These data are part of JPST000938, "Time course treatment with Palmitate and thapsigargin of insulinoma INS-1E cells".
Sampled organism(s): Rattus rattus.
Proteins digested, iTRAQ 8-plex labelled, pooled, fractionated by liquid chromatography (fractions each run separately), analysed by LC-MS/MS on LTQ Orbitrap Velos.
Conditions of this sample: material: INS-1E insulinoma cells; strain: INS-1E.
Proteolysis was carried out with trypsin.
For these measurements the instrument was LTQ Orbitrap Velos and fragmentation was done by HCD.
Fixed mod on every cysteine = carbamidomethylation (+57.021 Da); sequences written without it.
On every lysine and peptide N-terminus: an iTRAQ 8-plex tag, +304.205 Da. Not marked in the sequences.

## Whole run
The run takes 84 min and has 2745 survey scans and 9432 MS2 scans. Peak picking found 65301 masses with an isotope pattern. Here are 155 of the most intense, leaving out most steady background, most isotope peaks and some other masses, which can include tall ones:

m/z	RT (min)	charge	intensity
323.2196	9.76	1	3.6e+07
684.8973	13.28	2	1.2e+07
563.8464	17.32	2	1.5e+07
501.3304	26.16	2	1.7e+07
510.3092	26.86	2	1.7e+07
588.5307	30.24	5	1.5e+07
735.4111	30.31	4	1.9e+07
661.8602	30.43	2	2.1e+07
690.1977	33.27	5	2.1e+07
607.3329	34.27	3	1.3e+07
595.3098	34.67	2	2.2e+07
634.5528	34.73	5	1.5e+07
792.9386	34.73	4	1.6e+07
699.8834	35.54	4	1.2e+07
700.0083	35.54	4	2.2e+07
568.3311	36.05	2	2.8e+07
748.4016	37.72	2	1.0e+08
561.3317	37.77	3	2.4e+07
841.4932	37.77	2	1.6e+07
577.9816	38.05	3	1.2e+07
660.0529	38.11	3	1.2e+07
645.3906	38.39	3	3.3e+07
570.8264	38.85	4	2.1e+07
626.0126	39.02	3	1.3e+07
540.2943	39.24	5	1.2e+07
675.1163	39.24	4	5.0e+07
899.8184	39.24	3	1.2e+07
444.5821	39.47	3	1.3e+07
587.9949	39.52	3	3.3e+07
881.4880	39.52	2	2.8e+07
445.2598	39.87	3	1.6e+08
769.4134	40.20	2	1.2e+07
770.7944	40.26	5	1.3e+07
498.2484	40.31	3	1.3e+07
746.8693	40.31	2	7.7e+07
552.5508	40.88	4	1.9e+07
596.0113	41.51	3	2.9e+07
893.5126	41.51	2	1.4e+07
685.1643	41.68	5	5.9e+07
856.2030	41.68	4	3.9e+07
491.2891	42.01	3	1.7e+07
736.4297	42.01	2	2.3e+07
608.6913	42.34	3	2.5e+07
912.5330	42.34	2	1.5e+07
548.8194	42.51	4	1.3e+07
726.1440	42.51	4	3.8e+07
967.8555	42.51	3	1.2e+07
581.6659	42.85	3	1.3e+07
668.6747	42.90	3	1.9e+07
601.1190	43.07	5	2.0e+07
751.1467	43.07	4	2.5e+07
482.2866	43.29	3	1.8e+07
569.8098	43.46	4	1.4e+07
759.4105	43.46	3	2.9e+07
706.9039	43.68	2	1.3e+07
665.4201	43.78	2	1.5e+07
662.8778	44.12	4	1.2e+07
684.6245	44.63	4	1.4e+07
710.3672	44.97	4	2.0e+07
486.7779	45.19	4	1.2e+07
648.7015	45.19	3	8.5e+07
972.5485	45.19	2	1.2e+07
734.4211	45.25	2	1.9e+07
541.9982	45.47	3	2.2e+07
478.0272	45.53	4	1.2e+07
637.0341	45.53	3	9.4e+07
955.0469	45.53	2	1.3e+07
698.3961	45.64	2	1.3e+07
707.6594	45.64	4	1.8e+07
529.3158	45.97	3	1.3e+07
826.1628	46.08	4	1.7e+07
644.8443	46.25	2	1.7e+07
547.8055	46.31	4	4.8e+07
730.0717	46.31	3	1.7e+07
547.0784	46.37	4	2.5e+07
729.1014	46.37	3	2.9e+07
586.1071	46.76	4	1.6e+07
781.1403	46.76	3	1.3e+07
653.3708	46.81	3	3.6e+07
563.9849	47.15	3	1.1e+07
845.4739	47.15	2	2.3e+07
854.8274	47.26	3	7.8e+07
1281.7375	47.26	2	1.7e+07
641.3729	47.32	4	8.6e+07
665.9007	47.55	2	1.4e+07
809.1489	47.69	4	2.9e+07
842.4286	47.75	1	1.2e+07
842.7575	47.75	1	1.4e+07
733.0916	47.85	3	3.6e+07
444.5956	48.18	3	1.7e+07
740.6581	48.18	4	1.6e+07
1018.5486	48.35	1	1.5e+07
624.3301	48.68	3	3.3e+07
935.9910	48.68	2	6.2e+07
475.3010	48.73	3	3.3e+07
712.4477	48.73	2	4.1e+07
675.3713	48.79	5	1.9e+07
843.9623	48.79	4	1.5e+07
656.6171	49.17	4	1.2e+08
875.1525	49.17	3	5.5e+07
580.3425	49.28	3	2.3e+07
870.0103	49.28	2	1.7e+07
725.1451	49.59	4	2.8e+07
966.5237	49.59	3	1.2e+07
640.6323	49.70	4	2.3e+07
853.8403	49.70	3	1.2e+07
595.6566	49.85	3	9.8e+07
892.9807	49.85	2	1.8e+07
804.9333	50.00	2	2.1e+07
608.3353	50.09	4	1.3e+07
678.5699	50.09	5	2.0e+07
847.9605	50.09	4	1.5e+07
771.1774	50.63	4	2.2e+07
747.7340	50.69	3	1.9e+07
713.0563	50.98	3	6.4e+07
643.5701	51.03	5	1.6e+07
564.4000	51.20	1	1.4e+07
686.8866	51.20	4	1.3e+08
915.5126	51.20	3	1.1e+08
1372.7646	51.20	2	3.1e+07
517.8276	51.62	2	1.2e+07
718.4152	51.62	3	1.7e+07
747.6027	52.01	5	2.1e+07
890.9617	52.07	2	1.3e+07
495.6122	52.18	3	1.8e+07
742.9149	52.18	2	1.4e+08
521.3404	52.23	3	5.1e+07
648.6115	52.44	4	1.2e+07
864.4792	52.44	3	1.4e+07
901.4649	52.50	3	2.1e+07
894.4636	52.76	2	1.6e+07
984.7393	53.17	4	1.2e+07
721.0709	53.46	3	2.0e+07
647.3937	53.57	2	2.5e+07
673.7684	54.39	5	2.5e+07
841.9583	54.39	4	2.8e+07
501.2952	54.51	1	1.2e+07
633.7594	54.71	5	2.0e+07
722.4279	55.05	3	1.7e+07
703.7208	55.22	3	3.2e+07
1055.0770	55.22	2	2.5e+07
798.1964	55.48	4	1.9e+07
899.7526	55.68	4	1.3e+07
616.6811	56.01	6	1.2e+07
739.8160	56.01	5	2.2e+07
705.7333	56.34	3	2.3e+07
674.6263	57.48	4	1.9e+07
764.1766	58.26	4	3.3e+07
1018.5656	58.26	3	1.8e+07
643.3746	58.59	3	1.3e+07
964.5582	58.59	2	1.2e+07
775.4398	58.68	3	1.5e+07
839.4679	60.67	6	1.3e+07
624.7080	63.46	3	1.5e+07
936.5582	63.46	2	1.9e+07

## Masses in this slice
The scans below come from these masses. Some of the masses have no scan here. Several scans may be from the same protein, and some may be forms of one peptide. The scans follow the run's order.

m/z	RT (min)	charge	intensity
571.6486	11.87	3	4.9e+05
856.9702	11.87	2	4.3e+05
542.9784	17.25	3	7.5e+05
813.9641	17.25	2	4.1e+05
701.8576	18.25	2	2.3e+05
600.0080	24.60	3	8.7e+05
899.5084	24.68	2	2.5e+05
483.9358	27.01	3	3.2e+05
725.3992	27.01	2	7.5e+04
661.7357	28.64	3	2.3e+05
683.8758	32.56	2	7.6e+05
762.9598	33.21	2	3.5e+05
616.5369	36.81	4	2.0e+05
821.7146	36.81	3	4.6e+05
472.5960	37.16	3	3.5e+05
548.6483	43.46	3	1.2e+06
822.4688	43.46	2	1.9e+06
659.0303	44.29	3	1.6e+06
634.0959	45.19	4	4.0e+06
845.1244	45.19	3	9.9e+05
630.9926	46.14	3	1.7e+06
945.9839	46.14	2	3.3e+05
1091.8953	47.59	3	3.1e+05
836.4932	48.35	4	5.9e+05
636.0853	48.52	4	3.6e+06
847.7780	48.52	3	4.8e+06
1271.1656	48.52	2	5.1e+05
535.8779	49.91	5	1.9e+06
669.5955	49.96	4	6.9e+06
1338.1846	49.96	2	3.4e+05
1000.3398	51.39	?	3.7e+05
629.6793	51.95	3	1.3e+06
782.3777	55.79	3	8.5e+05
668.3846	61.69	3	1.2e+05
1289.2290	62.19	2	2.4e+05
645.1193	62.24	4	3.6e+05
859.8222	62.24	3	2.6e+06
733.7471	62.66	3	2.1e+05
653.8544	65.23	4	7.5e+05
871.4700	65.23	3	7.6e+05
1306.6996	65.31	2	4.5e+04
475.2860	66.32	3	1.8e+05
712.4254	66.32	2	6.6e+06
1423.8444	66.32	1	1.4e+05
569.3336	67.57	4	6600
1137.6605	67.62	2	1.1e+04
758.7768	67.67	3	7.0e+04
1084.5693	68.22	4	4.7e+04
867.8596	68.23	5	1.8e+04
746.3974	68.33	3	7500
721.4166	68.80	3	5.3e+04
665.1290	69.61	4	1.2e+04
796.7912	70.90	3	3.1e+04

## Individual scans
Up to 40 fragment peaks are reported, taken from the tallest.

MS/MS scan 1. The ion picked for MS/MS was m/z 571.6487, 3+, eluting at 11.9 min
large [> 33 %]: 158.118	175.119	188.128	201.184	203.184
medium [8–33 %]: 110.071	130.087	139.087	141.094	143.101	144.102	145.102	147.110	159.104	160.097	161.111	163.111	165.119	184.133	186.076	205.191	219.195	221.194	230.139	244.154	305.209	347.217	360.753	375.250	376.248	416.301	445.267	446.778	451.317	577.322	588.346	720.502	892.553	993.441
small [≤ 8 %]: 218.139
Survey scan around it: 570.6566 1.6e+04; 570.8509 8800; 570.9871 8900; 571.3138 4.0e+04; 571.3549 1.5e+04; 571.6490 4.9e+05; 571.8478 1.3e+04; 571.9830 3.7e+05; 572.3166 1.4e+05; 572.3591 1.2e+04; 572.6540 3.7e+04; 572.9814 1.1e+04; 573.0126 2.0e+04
Labelled peaks: 175.119 = y_1 | 720.502 = y_3 | 360.753 = y_3^2 | 892.553 = y_5 | 446.778 = y_5^2 | 376.248 = b_1 | 577.322 = b_3 | 993.441 = b_7 | 445.267 = b_2-18 | 305.209 = whole tag
Top candidate: ASNEDGDIKR (0.99)
Protein: SUMO-activating enzyme subunit 2 (Uba2, B1WC32, Rattus norvegicus)

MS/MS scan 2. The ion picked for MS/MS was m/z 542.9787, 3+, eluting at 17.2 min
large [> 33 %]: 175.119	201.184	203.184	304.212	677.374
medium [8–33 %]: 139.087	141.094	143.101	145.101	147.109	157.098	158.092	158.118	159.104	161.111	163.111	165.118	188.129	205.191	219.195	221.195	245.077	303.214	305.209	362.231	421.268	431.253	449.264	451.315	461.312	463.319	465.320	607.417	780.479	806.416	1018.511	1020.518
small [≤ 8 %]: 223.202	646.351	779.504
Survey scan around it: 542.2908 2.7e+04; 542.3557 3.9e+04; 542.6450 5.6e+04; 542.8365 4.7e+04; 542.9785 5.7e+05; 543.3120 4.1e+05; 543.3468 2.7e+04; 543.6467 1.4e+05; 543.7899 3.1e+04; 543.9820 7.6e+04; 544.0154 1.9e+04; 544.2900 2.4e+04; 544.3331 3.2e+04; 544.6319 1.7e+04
Labelled peaks: 175.119 = y_1 | 607.417 = y_2 | 304.212 = y_2^2 | 362.231 = b_1 | 449.264 = b_2 | 677.374 = b_4 | 806.416 = b_5 | 1020.518 = b_7 | 158.092 = y_1-17 | 431.253 = b_2-18 | 421.268 = a_2 | 305.209 = whole tag
Top candidate: GSIDEVDKR (0.99)
Protein: 26S proteasome non-ATPase regulatory subunit 13 (Psmd13, B0BN93, Rattus norvegicus)

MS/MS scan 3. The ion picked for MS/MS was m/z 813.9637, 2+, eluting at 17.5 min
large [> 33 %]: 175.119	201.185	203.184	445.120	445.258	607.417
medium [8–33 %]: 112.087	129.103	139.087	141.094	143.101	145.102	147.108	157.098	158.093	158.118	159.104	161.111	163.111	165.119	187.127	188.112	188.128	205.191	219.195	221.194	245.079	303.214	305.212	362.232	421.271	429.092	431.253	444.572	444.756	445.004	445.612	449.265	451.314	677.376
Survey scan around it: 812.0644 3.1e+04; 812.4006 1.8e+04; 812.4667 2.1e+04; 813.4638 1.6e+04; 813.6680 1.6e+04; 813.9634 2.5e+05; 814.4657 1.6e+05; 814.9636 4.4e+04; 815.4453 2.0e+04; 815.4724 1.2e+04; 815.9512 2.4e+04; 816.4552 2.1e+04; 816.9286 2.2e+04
The same neutral mass as scan 2, in a different charge state and at about the same time. Shared peaks include that scan's b_1, b_2, b_4, y_1 and y_2.
Labelled peaks: 175.119 = y_1 | 607.417 = y_2 | 362.232 = b_1 | 449.265 = b_2 | 677.376 = b_4 | 158.093 = y_1-17 | 431.253 = b_2-18 | 421.271 = a_2 | 112.087 = R-17 immonium | 305.212 = whole tag
Top candidate: GSIDEVDKR (0.99)
Protein: 26S proteasome non-ATPase regulatory subunit 13 (Psmd13, B0BN93, Rattus norvegicus)

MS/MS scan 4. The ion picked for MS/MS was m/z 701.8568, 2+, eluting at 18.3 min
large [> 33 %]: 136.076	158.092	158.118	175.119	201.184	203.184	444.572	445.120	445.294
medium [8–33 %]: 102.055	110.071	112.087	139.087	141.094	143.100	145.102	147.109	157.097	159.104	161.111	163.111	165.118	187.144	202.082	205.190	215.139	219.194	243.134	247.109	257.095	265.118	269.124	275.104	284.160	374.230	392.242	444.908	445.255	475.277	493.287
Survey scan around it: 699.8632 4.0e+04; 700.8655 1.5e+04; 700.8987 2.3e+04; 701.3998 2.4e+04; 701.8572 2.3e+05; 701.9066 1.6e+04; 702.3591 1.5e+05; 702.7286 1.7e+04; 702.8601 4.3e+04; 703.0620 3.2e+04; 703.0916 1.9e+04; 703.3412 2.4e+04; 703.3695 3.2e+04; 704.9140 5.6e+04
Labelled peaks: 175.119 = y_1 | 392.242 = b_1 | 493.287 = b_2 | 158.092 = y_1-17 | 475.277 = b_2-18 | 102.055 = E immonium | 112.087 = R-17 immonium | 136.076 = Y immonium
Top candidate: STLEYSNER (0.90)
Protein: ATP-binding cassette sub-family C member 8 (Abcc8, Q09429, Rattus norvegicus)

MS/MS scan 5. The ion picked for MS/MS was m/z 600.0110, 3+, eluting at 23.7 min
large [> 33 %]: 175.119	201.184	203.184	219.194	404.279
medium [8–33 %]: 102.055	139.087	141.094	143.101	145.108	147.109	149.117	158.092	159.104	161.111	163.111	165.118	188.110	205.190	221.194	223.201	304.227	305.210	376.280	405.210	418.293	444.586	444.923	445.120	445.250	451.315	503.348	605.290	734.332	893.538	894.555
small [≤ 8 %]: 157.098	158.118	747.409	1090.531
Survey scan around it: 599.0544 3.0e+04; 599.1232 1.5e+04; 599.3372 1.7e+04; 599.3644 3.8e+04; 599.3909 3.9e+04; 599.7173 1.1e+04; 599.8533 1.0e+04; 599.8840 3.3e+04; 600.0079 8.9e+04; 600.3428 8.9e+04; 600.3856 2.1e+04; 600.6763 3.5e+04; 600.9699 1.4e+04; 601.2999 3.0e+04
Labelled peaks: 175.119 = y_1 | 405.210 = y_3 | 605.290 = y_5 | 734.332 = y_6 | 404.279 = b_1 | 503.348 = b_2 | 158.092 = y_1-17 | 102.055 = E immonium | 305.210 = whole tag
Top candidate: VVEKEAETER (0.99)
Protein: Erlin-2 (Erlin2, B5DEH2, Rattus norvegicus)

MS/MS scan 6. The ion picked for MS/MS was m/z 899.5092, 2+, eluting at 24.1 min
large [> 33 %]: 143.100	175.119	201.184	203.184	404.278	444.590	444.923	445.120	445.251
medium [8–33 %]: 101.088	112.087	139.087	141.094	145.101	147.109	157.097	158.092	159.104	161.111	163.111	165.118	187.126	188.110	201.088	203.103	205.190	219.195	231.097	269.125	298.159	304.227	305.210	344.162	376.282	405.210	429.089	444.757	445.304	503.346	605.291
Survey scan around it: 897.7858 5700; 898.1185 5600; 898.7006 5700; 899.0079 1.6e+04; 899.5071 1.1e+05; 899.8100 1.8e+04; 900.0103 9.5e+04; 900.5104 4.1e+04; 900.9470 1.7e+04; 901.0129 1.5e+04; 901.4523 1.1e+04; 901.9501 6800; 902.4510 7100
The same neutral mass as scan 5, in a different charge state and at about the same time. Shared peaks include that scan's b_1, b_2, y_1, y_3 and y_5.
Labelled peaks: 175.119 = y_1 | 405.210 = y_3 | 605.291 = y_5 | 404.278 = b_1 | 503.346 = b_2 | 158.092 = y_1-17 | 376.282 = a_1 | 112.087 = R-17 immonium | 305.210 = whole tag
Top candidate: VVEKEAETER (0.99)
Protein: Erlin-2 (Erlin2, B5DEH2, Rattus norvegicus)

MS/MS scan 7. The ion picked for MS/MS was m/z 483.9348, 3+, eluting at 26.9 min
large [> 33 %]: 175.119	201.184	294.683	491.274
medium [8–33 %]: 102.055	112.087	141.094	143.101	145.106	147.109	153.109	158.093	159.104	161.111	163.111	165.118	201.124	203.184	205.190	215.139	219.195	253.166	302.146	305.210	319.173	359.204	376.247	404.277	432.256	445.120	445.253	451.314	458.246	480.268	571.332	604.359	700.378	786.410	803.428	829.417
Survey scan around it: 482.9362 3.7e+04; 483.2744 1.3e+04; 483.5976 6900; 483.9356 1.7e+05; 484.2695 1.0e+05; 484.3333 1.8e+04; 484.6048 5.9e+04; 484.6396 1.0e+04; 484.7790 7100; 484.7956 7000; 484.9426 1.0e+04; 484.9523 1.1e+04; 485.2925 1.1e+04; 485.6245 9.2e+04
Labelled peaks: 175.119 = y_1 | 319.173 = y_3 | 294.683 = y_5^2 | 359.204 = y_6^2 | 480.268 = y_8^2 | 376.247 = b_1 | 491.274 = b_2 | 604.359 = b_3 | 158.093 = y_1-17 | 302.146 = y_3-17 | 458.246 = y_4-17 | 571.332 = y_5-17 | 700.378 = y_6-17 | 829.417 = y_7-17 | 102.055 = E immonium | 112.087 = R-17 immonium | 305.210 = whole tag
Top candidate: ADIEEIRSGR (0.99)
Protein: Nucleobindin-2 (Nucb2, Q9JI85, Rattus norvegicus)

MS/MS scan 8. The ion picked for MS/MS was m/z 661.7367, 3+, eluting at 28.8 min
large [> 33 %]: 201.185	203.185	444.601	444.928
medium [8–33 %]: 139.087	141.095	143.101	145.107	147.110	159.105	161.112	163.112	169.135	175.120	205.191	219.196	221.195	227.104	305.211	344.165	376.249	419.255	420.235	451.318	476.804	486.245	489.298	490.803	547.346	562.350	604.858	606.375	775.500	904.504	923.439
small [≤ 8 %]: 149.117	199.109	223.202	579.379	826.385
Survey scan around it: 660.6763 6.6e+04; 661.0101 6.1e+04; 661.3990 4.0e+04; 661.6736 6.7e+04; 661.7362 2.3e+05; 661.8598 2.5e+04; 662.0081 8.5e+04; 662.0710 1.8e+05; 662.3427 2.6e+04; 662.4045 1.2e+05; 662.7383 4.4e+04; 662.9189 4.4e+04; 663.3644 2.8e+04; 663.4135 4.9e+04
Labelled peaks: no ion series assigned
Top candidate: no confident match

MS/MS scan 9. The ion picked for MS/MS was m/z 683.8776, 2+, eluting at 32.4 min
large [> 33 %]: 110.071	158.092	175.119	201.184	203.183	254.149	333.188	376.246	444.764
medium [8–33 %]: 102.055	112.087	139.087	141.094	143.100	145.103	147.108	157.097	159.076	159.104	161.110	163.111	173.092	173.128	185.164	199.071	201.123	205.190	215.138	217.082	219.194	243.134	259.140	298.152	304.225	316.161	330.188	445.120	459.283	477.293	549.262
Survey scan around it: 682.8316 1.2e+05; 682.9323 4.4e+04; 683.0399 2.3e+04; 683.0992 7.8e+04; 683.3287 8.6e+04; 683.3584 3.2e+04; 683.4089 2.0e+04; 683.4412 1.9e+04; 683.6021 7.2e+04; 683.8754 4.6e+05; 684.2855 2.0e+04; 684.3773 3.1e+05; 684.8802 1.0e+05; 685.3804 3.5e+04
Labelled peaks: 175.119 = y_1 | 333.188 = y_3 | 549.262 = y_5 | 376.246 = b_1 | 477.293 = b_2 | 158.092 = y_1-17 | 259.140 = y_2-17 | 316.161 = y_3-17 | 459.283 = b_2-18 | 102.055 = E immonium | 112.087 = R-17 immonium
Top candidate: ATVLESEGTR (0.99)
Protein: Stomatin-like protein 2, mitochondrial (Stoml2, Q4FZT0, Rattus norvegicus)

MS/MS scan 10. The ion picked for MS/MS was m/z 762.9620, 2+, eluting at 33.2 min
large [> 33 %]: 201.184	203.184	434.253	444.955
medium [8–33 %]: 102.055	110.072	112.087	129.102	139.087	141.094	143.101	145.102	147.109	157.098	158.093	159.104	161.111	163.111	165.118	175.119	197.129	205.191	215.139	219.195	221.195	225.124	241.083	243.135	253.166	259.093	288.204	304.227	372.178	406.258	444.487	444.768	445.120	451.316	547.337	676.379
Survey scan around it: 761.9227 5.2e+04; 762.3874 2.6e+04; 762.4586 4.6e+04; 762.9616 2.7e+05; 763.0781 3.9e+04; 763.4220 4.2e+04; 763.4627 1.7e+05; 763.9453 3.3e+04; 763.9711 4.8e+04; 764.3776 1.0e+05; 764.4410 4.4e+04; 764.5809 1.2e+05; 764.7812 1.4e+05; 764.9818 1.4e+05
Labelled peaks: 175.119 = y_1 | 288.204 = y_2 | 434.253 = b_1 | 547.337 = b_2 | 676.379 = b_3 | 158.093 = y_1-17 | 406.258 = a_1 | 102.055 = E immonium | 112.087 = R-17 immonium
Top candidate: EIEEKLR (0.70); else ELEELKR (0.10)
Another sequence also explains some of the peaks.

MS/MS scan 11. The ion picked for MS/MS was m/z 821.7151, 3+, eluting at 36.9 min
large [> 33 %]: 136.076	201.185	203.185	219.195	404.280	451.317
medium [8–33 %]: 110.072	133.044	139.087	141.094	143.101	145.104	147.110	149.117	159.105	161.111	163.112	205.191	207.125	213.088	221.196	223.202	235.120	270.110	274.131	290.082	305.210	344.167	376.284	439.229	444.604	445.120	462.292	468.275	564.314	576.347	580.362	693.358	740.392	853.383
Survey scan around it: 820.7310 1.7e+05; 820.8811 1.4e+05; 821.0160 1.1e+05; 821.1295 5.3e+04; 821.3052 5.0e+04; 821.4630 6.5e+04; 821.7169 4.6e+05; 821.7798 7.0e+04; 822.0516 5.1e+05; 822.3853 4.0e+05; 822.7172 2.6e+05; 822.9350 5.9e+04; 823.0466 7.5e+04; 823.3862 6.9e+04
Labelled peaks: 451.317 = y_1 | 580.362 = y_2 | 740.392 = y_3 | 439.229 = y_4^2 | 404.280 = b_1 | 564.314 = b_2 | 693.358 = b_3 | 853.383 = b_4 | 376.284 = a_1 | 270.110 = internal PDG | 110.072 = H immonium | 133.044 = C(cam) immonium | 136.076 = Y immonium | 305.210 = whole tag
Top candidate: VCECPDGFYGPHCEK (0.99)
Protein: Wnt inhibitory factor 1 (Wif1, Q6IN38, Rattus norvegicus)

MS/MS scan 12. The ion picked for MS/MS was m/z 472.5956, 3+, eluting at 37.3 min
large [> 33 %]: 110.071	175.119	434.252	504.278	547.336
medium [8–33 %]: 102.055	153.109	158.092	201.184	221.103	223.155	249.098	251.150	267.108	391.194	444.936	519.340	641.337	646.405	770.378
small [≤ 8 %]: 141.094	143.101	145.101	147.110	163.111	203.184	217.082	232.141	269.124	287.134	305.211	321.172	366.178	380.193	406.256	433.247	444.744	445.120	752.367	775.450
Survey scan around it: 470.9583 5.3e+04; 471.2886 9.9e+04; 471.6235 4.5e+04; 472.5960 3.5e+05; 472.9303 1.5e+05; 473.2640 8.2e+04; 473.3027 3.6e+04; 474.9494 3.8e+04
Labelled peaks: 175.119 = y_1 | 391.194 = y_3 | 504.278 = y_4 | 641.337 = y_5 | 321.172 = y_5^2 | 770.378 = y_6 | 434.252 = b_1 | 547.336 = b_2 | 646.405 = b_3 | 775.450 = b_4 | 158.092 = y_1-17 | 287.134 = y_2-17 | 752.367 = y_6-18 | 406.256 = a_1 | 519.340 = a_2 | 217.082 = internal SE | 223.155 = internal HL-28 | 249.098 = internal EH-18 | 251.150 = internal HL | 267.108 = internal EH | 366.178 = internal VEH | 380.193 = internal EHL | 102.055 = E immonium | 110.071 = H immonium | 305.211 = whole tag
Top candidate: EIVEHLSER (0.99)
Protein: UDP-glucuronosyltransferase 1A6 (Ugt1a6, P08430, Rattus norvegicus)

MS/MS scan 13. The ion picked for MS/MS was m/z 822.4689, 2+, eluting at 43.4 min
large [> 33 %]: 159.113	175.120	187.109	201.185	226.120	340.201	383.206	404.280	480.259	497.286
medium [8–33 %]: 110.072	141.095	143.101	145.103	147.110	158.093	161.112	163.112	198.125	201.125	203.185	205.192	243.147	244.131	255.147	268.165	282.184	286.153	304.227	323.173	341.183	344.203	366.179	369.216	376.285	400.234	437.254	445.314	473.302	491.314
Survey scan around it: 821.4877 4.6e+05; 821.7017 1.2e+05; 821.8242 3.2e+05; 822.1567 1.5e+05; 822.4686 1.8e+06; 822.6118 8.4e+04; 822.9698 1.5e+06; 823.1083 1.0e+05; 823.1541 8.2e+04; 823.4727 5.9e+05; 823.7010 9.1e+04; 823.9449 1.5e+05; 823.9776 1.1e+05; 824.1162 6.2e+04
Labelled peaks: 175.120 = y_1 | 400.234 = y_3 | 497.286 = y_4 | 404.280 = b_1 | 491.314 = b_2 | 158.093 = y_1-17 | 286.153 = y_2-17 | 383.206 = y_3-17 | 480.259 = y_4-17 | 473.302 = b_2-18 | 376.285 = a_1 | 323.173 = internal PPQ
Top candidate: VSVISVEEPPQR (0.90)
Protein: Electron transfer flavoprotein subunit beta (Etfb, Q68FU3, Rattus norvegicus)

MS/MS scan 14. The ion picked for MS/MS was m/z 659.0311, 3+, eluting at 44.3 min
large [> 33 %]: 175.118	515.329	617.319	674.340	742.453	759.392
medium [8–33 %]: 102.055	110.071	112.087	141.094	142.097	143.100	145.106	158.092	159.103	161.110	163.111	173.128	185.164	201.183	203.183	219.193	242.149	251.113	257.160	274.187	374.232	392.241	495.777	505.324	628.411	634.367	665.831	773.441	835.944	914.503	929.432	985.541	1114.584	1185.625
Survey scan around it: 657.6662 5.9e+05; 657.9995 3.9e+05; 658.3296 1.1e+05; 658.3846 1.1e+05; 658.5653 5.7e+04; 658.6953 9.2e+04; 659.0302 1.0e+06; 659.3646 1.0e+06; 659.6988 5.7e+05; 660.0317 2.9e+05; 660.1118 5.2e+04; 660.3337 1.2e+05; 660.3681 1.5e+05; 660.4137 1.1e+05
Labelled peaks: 175.118 = y_1 | 274.187 = y_2 | 515.329 = y_5 | 628.411 = y_6 | 742.453 = y_7 | 914.503 = y_9 | 985.541 = y_10 | 1114.584 = y_11 | 1185.625 = y_12 | 392.241 = b_1 | 505.324 = b_2 | 634.367 = b_3 | 495.777 = b_6^2 | 617.319 = b_9^2 | 674.340 = b_10^2 | 759.392 = b_12^2 | 158.092 = y_1-17 | 257.160 = y_2-17 | 773.441 = b_4-17 | 665.831 = b_10-17^2 | 242.149 = internal LGA | 102.055 = E immonium | 112.087 = R-17 immonium
Top candidate: SLERAEAGDNLGALVR (0.99)
Protein: Elongation factor Tu, mitochondrial (Tufm, P85834, Rattus norvegicus)

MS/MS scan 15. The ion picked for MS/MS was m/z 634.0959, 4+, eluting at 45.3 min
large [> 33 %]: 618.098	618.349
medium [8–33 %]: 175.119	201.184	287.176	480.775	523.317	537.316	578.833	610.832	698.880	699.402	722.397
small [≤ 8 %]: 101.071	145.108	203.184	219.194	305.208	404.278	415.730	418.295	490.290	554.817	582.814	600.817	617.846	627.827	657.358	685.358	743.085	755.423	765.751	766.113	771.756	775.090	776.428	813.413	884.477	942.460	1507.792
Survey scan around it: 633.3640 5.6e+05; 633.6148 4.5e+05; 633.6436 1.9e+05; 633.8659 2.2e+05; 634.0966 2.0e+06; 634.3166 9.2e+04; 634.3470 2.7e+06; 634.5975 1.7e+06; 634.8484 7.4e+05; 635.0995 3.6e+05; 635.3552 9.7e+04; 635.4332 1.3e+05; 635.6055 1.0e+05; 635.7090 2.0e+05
Labelled peaks: 175.119 = y_1 | 287.176 = y_4^2 | 415.730 = y_6^2 | 600.817 = y_9^2 | 657.358 = y_10^2 | 418.295 = b_1 | 480.775 = b_5^2 | 537.316 = b_6^2 | 610.832 = b_7^2 | 685.358 = y_5-17 | 813.413 = y_6-17 | 942.460 = y_7-17 | 722.397 = b_9-18^2 | 618.098 = p-64^4 | 101.071 = Q immonium | 305.208 = whole tag | 618.349 = p-64^4 isotope
Top candidate: LEREQIM[+15.9949]LQIEQERLER (0.99)
Protein: MAP7 domain-containing protein 2 (Map7d2, D4A4L4, Rattus norvegicus)

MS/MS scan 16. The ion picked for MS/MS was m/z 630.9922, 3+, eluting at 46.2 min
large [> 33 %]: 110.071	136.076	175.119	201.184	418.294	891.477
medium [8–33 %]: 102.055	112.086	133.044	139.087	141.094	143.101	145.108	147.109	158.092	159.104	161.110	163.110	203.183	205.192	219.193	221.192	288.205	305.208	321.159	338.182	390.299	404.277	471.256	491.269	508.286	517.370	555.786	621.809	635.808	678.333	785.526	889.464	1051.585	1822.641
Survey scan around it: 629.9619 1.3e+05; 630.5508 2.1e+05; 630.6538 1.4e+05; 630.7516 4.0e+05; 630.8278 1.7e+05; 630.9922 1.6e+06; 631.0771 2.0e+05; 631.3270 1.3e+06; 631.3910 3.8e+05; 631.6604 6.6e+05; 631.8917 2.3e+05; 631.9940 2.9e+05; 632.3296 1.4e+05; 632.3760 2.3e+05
Labelled peaks: 175.119 = y_1 | 338.182 = y_2 | 508.286 = y_4 | 418.294 = b_1 | 491.269 = b_5^2 | 555.786 = b_6^2 | 635.808 = b_7^2 | 158.092 = y_1-17 | 321.159 = y_2-17 | 390.299 = a_1 | 102.055 = E immonium | 112.086 = R-17 immonium | 133.044 = C(cam) immonium | 136.076 = Y immonium | 305.208 = whole tag
Top candidate: LERYDECLAVYR (0.99)
Protein: Signal recognition particle subunit SRP72 (rCG_57035, A6JCW4, Rattus norvegicus)

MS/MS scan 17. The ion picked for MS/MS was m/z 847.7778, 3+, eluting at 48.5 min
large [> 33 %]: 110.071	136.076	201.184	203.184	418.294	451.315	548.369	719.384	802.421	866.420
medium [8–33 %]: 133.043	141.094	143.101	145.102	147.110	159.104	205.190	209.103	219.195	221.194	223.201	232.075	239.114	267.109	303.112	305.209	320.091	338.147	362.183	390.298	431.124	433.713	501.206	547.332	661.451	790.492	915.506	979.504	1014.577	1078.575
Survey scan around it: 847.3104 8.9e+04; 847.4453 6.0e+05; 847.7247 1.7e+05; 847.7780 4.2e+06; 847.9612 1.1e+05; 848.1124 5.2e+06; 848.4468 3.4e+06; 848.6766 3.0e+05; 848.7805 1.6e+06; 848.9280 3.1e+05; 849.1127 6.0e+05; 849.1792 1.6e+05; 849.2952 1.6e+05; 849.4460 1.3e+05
Labelled peaks: 451.315 = y_1 | 548.369 = y_2 | 661.451 = y_3 | 790.492 = y_4 | 418.294 = b_1 | 547.332 = b_2 | 719.384 = b_4 | 866.420 = b_5 | 979.504 = b_6 | 1078.575 = b_7 | 802.421 = b_5-64 | 915.506 = b_6-64 | 1014.577 = b_7-64 | 390.298 = a_1 | 209.103 = internal AH | 232.075 = internal CA | 239.114 = internal HE-28 | 267.109 = internal HE | 303.112 = internal CAA | 320.091 = internal GDM[+15.9949] | 338.147 = internal AHE | 501.206 = internal YAHE | 110.071 = H immonium | 133.043 = C(cam) immonium | 136.076 = Y immonium | 305.209 = whole tag
Top candidate: IEGDM[+15.9949]IVCAAYAHELPK (0.99)
Protein: Large ribosomal subunit protein uL18 (Rpl5, P09895, Rattus norvegicus)

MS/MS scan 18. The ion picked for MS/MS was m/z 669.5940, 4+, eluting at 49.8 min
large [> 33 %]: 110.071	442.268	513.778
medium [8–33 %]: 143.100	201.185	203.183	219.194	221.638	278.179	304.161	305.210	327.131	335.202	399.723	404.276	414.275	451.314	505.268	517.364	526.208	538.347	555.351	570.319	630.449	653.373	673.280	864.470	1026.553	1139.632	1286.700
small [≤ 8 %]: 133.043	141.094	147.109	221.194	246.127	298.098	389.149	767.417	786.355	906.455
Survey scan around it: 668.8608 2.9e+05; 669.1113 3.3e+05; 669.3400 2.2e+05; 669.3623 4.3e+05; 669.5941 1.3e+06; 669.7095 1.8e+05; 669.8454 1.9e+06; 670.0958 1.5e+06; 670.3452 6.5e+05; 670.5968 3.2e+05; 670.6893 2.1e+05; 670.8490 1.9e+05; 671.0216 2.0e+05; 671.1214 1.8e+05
Labelled peaks: 451.314 = y_1 | 538.347 = y_2 | 653.373 = y_3 | 767.417 = y_4 | 864.470 = y_5 | 442.268 = b_1 | 221.638 = b_1^2 | 555.351 = b_2 | 278.179 = b_2^2 | 335.202 = b_3^2 | 399.723 = b_4^2 | 1026.553 = b_6 | 513.778 = b_6^2 | 1139.632 = b_7 | 570.319 = b_7^2 | 1286.700 = b_8 | 906.455 = b_12^2 | 505.268 = b_6-17^2 | 414.275 = a_1 | 298.098 = internal HC | 327.131 = internal DPN | 389.149 = internal CID | 526.208 = internal HCID | 110.071 = H immonium | 133.043 = C(cam) immonium | 305.210 = whole tag
Top candidate: HLNEIDLFHCIDPNDSK (0.99)
Protein: Prostaglandin E synthase 3 (Ptges3, P83868, Rattus norvegicus)

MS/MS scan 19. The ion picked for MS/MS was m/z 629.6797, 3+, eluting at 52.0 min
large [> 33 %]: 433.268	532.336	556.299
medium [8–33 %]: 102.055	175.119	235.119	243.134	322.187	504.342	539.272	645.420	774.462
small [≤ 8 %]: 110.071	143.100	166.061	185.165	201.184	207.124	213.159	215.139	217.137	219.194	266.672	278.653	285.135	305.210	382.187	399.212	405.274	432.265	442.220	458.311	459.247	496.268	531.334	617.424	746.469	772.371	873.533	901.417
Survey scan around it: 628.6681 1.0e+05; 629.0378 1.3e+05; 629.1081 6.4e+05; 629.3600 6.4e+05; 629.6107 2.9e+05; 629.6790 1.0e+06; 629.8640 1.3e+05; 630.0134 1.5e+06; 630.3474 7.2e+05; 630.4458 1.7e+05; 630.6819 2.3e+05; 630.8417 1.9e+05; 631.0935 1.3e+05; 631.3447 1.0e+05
Labelled peaks: 175.119 = y_1 | 322.187 = y_2 | 459.247 = y_3 | 556.299 = y_4 | 278.653 = y_4^2 | 772.371 = y_6 | 901.417 = y_7 | 433.268 = b_1 | 532.336 = b_2 | 645.420 = b_3 | 774.462 = b_4 | 873.533 = b_5 | 442.220 = y_3-17 | 539.272 = y_4-17 | 405.274 = a_1 | 504.342 = a_2 | 617.424 = a_3 | 746.469 = a_4 | 185.165 = internal VI-28 | 207.124 = internal PH-28 | 213.159 = internal VI | 215.139 = internal IE-28 | 235.119 = internal PH | 243.134 = internal IE | 285.135 = internal HF | 382.187 = internal PHF | 102.055 = E immonium | 110.071 = H immonium | 305.210 = whole tag
Top candidate: QVIEVLETDPHFR (0.99)
Protein: Nucleobindin-2 (Nucb2, Q9JI85, Rattus norvegicus)

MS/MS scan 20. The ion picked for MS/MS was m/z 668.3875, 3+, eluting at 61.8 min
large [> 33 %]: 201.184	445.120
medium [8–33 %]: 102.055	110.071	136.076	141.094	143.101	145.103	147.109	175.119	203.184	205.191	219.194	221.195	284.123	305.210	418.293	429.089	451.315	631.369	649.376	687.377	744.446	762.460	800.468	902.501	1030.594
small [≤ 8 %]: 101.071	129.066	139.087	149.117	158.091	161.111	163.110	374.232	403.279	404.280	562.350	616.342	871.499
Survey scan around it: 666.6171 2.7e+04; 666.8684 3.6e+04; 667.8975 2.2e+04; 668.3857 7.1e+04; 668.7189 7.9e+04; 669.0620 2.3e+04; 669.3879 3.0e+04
Labelled peaks: 175.119 = y_1 | 616.342 = y_5 | 687.377 = y_6 | 800.468 = y_7 | 871.499 = y_8 | 562.350 = b_3 | 649.376 = b_4 | 762.460 = b_5 | 158.091 = y_1-17 | 631.369 = b_4-18 | 101.071 = Q immonium | 102.055 = E immonium | 305.210 = whole tag
Top candidate: GSLSLLEQAIALQAER (0.99)
Protein: Suppression of tumorigenicity 18 protein (St18, Q9QX27, Rattus norvegicus)

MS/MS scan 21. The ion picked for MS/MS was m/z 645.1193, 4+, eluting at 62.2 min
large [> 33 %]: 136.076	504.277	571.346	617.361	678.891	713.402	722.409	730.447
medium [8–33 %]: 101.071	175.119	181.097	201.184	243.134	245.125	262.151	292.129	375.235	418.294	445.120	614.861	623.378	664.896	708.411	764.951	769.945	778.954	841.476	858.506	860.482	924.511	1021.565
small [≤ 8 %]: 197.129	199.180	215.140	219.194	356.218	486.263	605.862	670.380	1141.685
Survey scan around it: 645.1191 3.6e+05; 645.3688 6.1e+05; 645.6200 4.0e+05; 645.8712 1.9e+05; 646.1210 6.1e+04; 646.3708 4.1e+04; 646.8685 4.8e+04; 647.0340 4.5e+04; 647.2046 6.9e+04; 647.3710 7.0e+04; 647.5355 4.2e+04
Labelled peaks: 175.119 = y_1 | 262.151 = y_2 | 375.235 = y_3 | 504.277 = y_4 | 617.361 = y_5 | 730.447 = y_6 | 858.506 = y_7 | 1021.565 = y_8 | 418.294 = b_1 | 1141.685 = b_7 | 571.346 = b_7^2 | 614.861 = b_8^2 | 678.891 = b_9^2 | 722.409 = b_10^2 | 778.954 = b_11^2 | 860.482 = b_12^2 | 924.511 = b_13^2 | 245.125 = y_2-17 | 486.263 = y_4-18 | 841.476 = y_7-17 | 605.862 = b_8-18^2 | 670.380 = b_9-17^2 | 769.945 = b_11-18^2 | 215.140 = internal LE-28 | 243.134 = internal LE | 292.129 = internal YQ | 356.218 = internal LIE | 101.071 = Q immonium | 136.076 = Y immonium
Top candidate: LLERPLDSQSIYQLIEISR (0.99)
Protein: Secretogranin-2 (Scg2, P10362, Rattus norvegicus)

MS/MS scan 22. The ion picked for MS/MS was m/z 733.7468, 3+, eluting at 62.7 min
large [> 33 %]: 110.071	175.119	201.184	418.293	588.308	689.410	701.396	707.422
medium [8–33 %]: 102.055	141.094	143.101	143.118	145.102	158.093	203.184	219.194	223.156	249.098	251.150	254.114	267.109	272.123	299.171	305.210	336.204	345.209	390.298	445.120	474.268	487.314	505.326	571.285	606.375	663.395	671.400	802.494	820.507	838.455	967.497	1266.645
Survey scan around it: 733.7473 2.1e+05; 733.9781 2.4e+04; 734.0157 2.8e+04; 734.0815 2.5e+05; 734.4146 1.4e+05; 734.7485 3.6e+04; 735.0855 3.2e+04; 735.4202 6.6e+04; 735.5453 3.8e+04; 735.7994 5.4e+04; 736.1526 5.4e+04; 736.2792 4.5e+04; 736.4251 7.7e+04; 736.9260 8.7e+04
Labelled peaks: 175.119 = y_1 | 474.268 = y_4 | 588.308 = y_5 | 701.396 = y_6 | 838.455 = y_7 | 967.497 = y_8 | 1266.645 = y_11 | 418.293 = b_1 | 505.326 = b_2 | 606.375 = b_3 | 707.422 = b_4 | 820.507 = b_5 | 158.093 = y_1-17 | 571.285 = y_5-17 | 487.314 = b_2-18 | 689.410 = b_4-18 | 802.494 = b_5-18 | 390.298 = a_1 | 223.156 = internal HL-28 | 249.098 = internal EH-18 | 251.150 = internal HL | 267.109 = internal EH | 299.171 = internal LNA | 102.055 = E immonium | 110.071 = H immonium | 305.210 = whole tag
Top candidate: ISTTLIGLEEHLNALDR (0.99)
Protein: Triokinase/FMN cyclase (Tkfc, Q4KLZ6, Rattus norvegicus)

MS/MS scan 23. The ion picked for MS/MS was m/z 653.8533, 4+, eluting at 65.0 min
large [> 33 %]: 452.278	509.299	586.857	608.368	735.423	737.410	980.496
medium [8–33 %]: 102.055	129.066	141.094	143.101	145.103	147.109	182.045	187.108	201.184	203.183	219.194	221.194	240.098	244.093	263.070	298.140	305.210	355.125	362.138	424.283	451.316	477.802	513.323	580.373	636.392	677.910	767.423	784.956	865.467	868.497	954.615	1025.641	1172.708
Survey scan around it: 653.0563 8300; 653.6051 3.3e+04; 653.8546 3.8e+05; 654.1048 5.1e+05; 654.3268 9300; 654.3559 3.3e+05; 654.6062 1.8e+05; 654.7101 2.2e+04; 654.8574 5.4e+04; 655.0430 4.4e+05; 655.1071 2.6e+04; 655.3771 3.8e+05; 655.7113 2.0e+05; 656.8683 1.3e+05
Labelled peaks: 451.316 = y_1 | 954.615 = y_5 | 477.802 = y_5^2 | 1025.641 = y_6 | 513.323 = y_6^2 | 1172.708 = y_7 | 586.857 = y_7^2 | 636.392 = y_8^2 | 767.423 = y_10^2 | 452.278 = b_1 | 509.299 = b_2 | 608.368 = b_3 | 737.410 = b_4 | 865.467 = b_5 | 980.496 = b_6 | 735.423 = y_10-64^2 | 424.283 = a_1 | 580.373 = a_3 | 244.093 = internal QD | 263.070 = internal DM[+15.9949] | 362.138 = internal VDM[+15.9949] | 102.055 = E immonium | 305.210 = whole tag
Top candidate: FGVEQDVDM[+15.9949]VFASFIRK (0.99)
Protein: Pyruvate kinase PKM (Pkm, P11980, Rattus norvegicus)

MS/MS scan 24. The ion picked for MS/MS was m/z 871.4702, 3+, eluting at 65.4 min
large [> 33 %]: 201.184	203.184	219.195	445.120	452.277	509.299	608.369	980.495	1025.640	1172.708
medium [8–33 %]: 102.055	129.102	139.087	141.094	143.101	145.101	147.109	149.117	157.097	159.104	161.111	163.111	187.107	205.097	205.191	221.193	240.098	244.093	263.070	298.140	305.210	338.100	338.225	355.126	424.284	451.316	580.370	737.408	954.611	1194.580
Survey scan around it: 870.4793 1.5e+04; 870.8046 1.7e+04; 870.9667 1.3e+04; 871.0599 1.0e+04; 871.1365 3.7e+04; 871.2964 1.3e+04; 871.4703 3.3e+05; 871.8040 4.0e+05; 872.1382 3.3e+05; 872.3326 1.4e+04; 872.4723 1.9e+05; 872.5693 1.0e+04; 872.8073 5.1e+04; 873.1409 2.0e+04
Same neutral mass as scan 23, at another charge and at about the same time. Recurring here: scan 23's b_2, b_3, b_4, b_6, y_1, y_5, y_6 and y_7.
Labelled peaks: 451.316 = y_1 | 954.611 = y_5 | 1025.640 = y_6 | 1172.708 = y_7 | 452.277 = b_1 | 509.299 = b_2 | 608.369 = b_3 | 737.408 = b_4 | 980.495 = b_6 | 1194.580 = b_8 | 424.284 = a_1 | 580.370 = a_3 | 129.102 = internal GV-28 | 157.097 = internal GV | 244.093 = internal QD | 263.070 = internal DM[+15.9949] | 102.055 = E immonium | 305.210 = whole tag
Top candidate: FGVEQDVDM[+15.9949]VFASFIRK (0.99)
Protein: Pyruvate kinase PKM (Pkm, P11980, Rattus norvegicus)

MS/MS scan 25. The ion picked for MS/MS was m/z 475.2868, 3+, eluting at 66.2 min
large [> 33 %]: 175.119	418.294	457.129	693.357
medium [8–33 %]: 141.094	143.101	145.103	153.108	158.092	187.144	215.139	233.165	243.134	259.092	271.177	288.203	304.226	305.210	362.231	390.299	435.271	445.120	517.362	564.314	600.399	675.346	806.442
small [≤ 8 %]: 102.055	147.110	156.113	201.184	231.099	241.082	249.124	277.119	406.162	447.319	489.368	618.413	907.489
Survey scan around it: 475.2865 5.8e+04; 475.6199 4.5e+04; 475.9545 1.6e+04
Labelled peaks: 175.119 = y_1 | 288.203 = y_2 | 435.271 = y_3 | 564.314 = y_4 | 693.357 = y_5 | 806.442 = y_6 | 907.489 = y_7 | 418.294 = b_1 | 517.362 = b_2 | 618.413 = b_3 | 158.092 = y_1-17 | 271.177 = y_2-17 | 675.346 = y_5-18 | 600.399 = b_3-18 | 390.299 = a_1 | 489.368 = a_2 | 187.144 = internal TL-28 | 215.139 = internal TL | 231.099 = internal EE-28 | 241.082 = internal EE-18 | 243.134 = internal LE | 249.124 = internal EF-28 | 259.092 = internal EE | 277.119 = internal EF | 406.162 = internal EEF | 102.055 = E immonium | 305.210 = whole tag
Top candidate: LVTLEEFLR (0.99)
Protein: Nucleobindin-2 (Nucb2, Q9JI85, Rattus norvegicus)

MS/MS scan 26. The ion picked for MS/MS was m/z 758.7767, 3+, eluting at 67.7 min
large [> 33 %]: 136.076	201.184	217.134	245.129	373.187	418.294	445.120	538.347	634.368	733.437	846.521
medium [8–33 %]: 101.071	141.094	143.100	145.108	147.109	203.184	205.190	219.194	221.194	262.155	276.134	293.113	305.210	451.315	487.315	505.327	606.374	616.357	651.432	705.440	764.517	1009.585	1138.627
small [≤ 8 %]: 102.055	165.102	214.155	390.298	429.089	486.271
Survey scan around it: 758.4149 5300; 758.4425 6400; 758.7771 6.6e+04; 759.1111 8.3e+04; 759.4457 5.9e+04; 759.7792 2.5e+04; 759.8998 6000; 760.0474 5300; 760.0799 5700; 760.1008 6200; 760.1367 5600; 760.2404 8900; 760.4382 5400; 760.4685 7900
Labelled peaks: 451.315 = y_1 | 538.347 = y_2 | 651.432 = y_3 | 764.517 = y_4 | 418.294 = b_1 | 505.327 = b_2 | 634.368 = b_3 | 733.437 = b_4 | 846.521 = b_5 | 1009.585 = b_6 | 1138.627 = b_7 | 487.315 = b_2-18 | 616.357 = b_3-18 | 390.298 = a_1 | 606.374 = a_3 | 705.440 = a_4 | 217.134 = internal PF-28 | 245.129 = internal PF | 276.134 = internal FQ | 293.113 = internal YE | 373.187 = internal PFQ | 486.271 = internal PFQL | 101.071 = Q immonium | 102.055 = E immonium | 136.076 = Y immonium | 305.210 = whole tag
Top candidate: LSEVIYEPFQLLSK (0.99)
Protein: Testis expressed 2 (Tex2, G3V9L1, Rattus norvegicus)

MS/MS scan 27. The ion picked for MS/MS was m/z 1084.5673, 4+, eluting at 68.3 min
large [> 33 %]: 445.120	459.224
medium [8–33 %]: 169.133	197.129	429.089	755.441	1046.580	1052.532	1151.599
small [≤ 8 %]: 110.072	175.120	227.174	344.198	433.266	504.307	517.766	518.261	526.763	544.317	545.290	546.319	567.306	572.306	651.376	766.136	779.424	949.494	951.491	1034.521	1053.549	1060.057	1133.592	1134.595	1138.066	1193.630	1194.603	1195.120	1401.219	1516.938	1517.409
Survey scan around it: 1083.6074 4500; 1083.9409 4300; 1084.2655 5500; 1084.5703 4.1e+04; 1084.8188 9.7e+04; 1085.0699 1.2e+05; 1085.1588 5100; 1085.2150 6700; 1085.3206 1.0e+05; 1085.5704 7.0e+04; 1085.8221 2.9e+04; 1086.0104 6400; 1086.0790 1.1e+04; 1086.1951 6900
Labelled peaks: 175.120 = y_1 | 545.290 = y_4 | 755.441 = y_6 | 949.494 = y_8 | 1046.580 = y_9 | 1193.630 = y_10 | 433.266 = b_1 | 504.307 = b_2 | 651.376 = b_3 | 779.424 = b_4 | 951.491 = b_6 | 1052.532 = b_7 | 1151.599 = b_8 | 1034.521 = b_7-18 | 1133.592 = b_8-18 | 1134.595 = b_8-17 | 344.198 = internal PVF | 459.224 = internal PVFD | 572.306 = internal PVFDL | 110.072 = H immonium | 1053.549 = b_7 isotope
Top candidate: QAFQGDTVPVFDLLILGVGPDGHTCSLFPGHPLLQER (0.90)
Protein: 6-phosphogluconolactonase (Pgls, P85971, Rattus norvegicus)

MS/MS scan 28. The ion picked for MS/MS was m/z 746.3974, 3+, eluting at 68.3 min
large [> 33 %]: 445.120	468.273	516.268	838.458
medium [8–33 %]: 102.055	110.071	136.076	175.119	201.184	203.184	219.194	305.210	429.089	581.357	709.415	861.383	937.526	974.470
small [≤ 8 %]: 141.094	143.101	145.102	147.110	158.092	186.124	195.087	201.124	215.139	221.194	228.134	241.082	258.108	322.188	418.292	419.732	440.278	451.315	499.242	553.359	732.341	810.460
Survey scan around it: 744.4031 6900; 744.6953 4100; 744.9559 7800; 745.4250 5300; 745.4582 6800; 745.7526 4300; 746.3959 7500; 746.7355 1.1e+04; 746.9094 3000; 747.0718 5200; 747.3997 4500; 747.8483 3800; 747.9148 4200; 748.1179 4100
Labelled peaks: 175.119 = y_1 | 322.188 = y_2 | 516.268 = y_4 | 732.341 = y_6 | 861.383 = y_7 | 974.470 = y_8 | 468.273 = b_1 | 581.357 = b_2 | 709.415 = b_3 | 838.458 = b_4 | 937.526 = b_5 | 158.092 = y_1-17 | 499.242 = y_4-17 | 440.278 = a_1 | 553.359 = a_2 | 810.460 = a_4 | 195.087 = internal GH | 228.134 = internal IN | 258.108 = internal QE | 102.055 = E immonium | 110.071 = H immonium | 136.076 = Y immonium | 305.210 = whole tag
Top candidate: YLQEVINVLETDGHFR (0.99)
Protein: Nucleobindin-1 (Nucb1, Q63083, Rattus norvegicus)

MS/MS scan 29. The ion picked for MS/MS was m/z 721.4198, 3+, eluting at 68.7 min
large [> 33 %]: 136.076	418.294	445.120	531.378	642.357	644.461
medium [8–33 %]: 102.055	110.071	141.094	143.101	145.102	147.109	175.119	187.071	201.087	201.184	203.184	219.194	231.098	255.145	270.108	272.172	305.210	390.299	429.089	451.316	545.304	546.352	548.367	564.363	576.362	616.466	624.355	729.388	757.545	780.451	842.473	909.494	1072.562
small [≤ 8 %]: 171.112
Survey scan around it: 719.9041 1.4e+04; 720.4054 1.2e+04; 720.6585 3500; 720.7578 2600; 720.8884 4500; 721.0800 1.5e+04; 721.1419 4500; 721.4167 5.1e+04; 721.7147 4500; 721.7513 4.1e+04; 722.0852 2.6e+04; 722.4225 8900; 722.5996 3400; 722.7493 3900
Labelled peaks: 175.119 = y_1 | 272.172 = y_2 | 545.304 = y_5 | 642.357 = y_6 | 729.388 = y_7 | 842.473 = y_8 | 1072.562 = y_10 | 418.294 = b_1 | 531.378 = b_2 | 644.461 = b_3 | 757.545 = b_4 | 255.145 = y_2-17 | 390.299 = a_1 | 616.466 = a_3 | 187.071 = internal GE | 231.098 = internal ET | 102.055 = E immonium | 305.210 = whole tag
Top candidate: ILLLFGETELSPTATPR (0.99)
Protein: NFATC2-interacting protein (Nfatc2ip, Q6AYG7, Rattus norvegicus)

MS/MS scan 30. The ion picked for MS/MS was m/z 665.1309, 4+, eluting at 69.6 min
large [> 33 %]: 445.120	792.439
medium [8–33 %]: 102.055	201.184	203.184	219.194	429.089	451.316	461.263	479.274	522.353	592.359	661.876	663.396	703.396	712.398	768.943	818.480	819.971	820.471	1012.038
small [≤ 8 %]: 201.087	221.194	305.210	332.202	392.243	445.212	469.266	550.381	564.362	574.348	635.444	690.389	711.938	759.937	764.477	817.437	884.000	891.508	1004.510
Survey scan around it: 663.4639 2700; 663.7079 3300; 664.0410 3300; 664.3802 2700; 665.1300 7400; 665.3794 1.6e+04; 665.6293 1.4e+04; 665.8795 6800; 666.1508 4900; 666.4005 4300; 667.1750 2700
Labelled peaks: 451.316 = y_1 | 522.353 = y_2 | 635.444 = y_3 | 764.477 = y_4 | 711.938 = y_9^2 | 819.971 = y_11^2 | 884.000 = y_12^2 | 392.243 = b_1 | 479.274 = b_2 | 592.359 = b_3 | 663.396 = b_4 | 792.439 = b_5 | 891.508 = b_6 | 817.437 = b_12^2 | 1012.038 = b_15^2 | 461.263 = b_2-18 | 574.348 = b_3-18 | 564.362 = a_3 | 201.087 = internal AE | 102.055 = E immonium | 305.210 = whole tag | 820.471 = y_11^2 isotope
Top candidate: SSIAEVQSEIERIFELAK (0.99)
Protein: Voltage-dependent L-type calcium channel subunit beta-3 (Cacnb3, P54287, Rattus norvegicus)

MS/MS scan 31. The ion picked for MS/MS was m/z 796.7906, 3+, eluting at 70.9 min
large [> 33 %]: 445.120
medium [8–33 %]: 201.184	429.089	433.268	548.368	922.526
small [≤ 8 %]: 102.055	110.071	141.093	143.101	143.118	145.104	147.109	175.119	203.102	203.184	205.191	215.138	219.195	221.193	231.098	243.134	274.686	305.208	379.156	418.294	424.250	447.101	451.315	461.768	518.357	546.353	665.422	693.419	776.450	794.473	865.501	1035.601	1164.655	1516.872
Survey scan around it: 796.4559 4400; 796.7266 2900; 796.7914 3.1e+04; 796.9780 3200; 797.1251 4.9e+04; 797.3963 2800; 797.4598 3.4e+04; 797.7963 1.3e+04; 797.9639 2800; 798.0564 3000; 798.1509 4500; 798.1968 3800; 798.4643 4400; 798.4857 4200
Labelled peaks: 451.315 = y_1 | 548.368 = y_2 | 274.686 = y_2^2 | 433.268 = b_1 | 546.353 = b_2 | 693.419 = b_3 | 794.473 = b_4 | 865.501 = b_5 | 922.526 = b_6 | 1035.601 = b_7 | 1164.655 = b_8 | 776.450 = b_4-18 | 518.357 = a_2 | 665.422 = a_3 | 102.055 = E immonium | 305.208 = whole tag
Top candidate: QLFTAGLELVTEFSPK (0.99)
Protein: Integrator complex subunit 8 (Ints8, A0A0G2K0V1, Rattus norvegicus)

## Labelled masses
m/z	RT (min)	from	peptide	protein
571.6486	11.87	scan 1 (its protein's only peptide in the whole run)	ASNEDGDIKR	Uba2 (rests on one peptide)
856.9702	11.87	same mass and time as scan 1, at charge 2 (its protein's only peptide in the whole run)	ASNEDGDIKR	Uba2 (rests on one peptide)
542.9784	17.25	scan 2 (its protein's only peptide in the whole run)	GSIDEVDKR	Psmd13 (rests on one peptide)
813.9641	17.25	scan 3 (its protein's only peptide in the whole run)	GSIDEVDKR	Psmd13 (rests on one peptide)
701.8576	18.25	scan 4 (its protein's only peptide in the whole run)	STLEYSNER	Abcc8 (rests on one peptide)
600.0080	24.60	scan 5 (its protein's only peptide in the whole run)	VVEKEAETER	Erlin2 (rests on one peptide)
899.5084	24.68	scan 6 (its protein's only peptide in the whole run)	VVEKEAETER	Erlin2 (rests on one peptide)
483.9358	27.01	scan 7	ADIEEIRSGR	Nucb2
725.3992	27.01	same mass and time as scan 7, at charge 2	ADIEEIRSGR	Nucb2
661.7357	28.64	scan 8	unknown	-
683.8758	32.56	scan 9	ATVLESEGTR	Stoml2
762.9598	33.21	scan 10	EIEEKLR (uncertain)	-
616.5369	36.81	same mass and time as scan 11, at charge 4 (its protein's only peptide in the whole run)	VCECPDGFYGPHCEK	Wif1 (rests on one peptide)
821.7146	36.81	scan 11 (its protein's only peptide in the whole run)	VCECPDGFYGPHCEK	Wif1 (rests on one peptide)
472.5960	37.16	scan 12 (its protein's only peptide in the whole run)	EIVEHLSER	Ugt1a6 (rests on one peptide)
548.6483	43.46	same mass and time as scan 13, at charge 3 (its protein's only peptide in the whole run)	VSVISVEEPPQR	Etfb (rests on one peptide)
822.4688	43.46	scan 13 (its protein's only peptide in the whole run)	VSVISVEEPPQR	Etfb (rests on one peptide)
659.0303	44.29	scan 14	SLERAEAGDNLGALVR	Tufm
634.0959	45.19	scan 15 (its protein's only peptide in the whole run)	LEREQIM[+15.9949]LQIEQERLER	Map7d2 (rests on one peptide)
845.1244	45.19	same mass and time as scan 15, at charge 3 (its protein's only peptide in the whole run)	LEREQIM[+15.9949]LQIEQERLER	Map7d2 (rests on one peptide)
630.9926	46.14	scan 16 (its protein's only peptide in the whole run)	LERYDECLAVYR	Signal recognition particle subunit SRP72 (A6JCW4) (rests on one peptide)
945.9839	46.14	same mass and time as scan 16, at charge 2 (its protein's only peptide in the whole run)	LERYDECLAVYR	Signal recognition particle subunit SRP72 (A6JCW4) (rests on one peptide)
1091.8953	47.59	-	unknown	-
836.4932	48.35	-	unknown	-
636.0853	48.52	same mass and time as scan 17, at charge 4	IEGDM[+15.9949]IVCAAYAHELPK	Rpl5
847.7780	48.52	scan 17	IEGDM[+15.9949]IVCAAYAHELPK	Rpl5
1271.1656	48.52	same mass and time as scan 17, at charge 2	IEGDM[+15.9949]IVCAAYAHELPK	Rpl5
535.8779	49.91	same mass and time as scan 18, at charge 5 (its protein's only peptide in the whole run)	HLNEIDLFHCIDPNDSK	Ptges3 (rests on one peptide)
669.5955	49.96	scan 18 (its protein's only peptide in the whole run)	HLNEIDLFHCIDPNDSK	Ptges3 (rests on one peptide)
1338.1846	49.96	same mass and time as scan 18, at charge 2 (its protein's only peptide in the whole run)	HLNEIDLFHCIDPNDSK	Ptges3 (rests on one peptide)
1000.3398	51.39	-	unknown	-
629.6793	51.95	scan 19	QVIEVLETDPHFR	Nucb2
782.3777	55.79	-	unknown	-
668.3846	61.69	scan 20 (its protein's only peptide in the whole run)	GSLSLLEQAIALQAER	St18 (rests on one peptide)
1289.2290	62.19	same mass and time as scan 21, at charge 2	LLERPLDSQSIYQLIEISR	Scg2
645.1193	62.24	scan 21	LLERPLDSQSIYQLIEISR	Scg2
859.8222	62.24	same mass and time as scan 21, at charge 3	LLERPLDSQSIYQLIEISR	Scg2
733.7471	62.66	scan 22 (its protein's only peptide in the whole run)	ISTTLIGLEEHLNALDR	Tkfc (rests on one peptide)
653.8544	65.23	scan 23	FGVEQDVDM[+15.9949]VFASFIRK	Pkm
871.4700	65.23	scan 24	FGVEQDVDM[+15.9949]VFASFIRK	Pkm
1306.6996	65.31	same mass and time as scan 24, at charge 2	FGVEQDVDM[+15.9949]VFASFIRK	Pkm
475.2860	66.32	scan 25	LVTLEEFLR	Nucb2
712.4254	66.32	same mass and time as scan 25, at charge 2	LVTLEEFLR	Nucb2
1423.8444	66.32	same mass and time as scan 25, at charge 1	LVTLEEFLR	Nucb2
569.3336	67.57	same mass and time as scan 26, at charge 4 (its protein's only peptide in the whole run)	LSEVIYEPFQLLSK	Tex2 (rests on one peptide)
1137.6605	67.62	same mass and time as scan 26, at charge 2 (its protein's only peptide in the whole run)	LSEVIYEPFQLLSK	Tex2 (rests on one peptide)
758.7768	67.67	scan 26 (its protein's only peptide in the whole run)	LSEVIYEPFQLLSK	Tex2 (rests on one peptide)
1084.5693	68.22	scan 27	QAFQGDTVPVFDLLILGVGPDGHTCSLFPGHPLLQER	Pgls
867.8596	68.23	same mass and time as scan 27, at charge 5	QAFQGDTVPVFDLLILGVGPDGHTCSLFPGHPLLQER	Pgls
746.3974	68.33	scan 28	YLQEVINVLETDGHFR	Nucb1
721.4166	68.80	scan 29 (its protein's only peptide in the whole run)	ILLLFGETELSPTATPR	Nfatc2ip (rests on one peptide)
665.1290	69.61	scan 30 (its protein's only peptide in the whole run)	SSIAEVQSEIERIFELAK	Cacnb3 (rests on one peptide)
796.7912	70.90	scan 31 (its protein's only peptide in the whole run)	QLFTAGLELVTEFSPK	Ints8 (rests on one peptide)

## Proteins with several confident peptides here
- Scans 7, 19 and 25: 3 peptides of Nucleobindin-2 (Nucb2, Q9JI85, Rattus norvegicus). These scans cover residues 60-72, 78-87 and 312-320 of its 420 residues.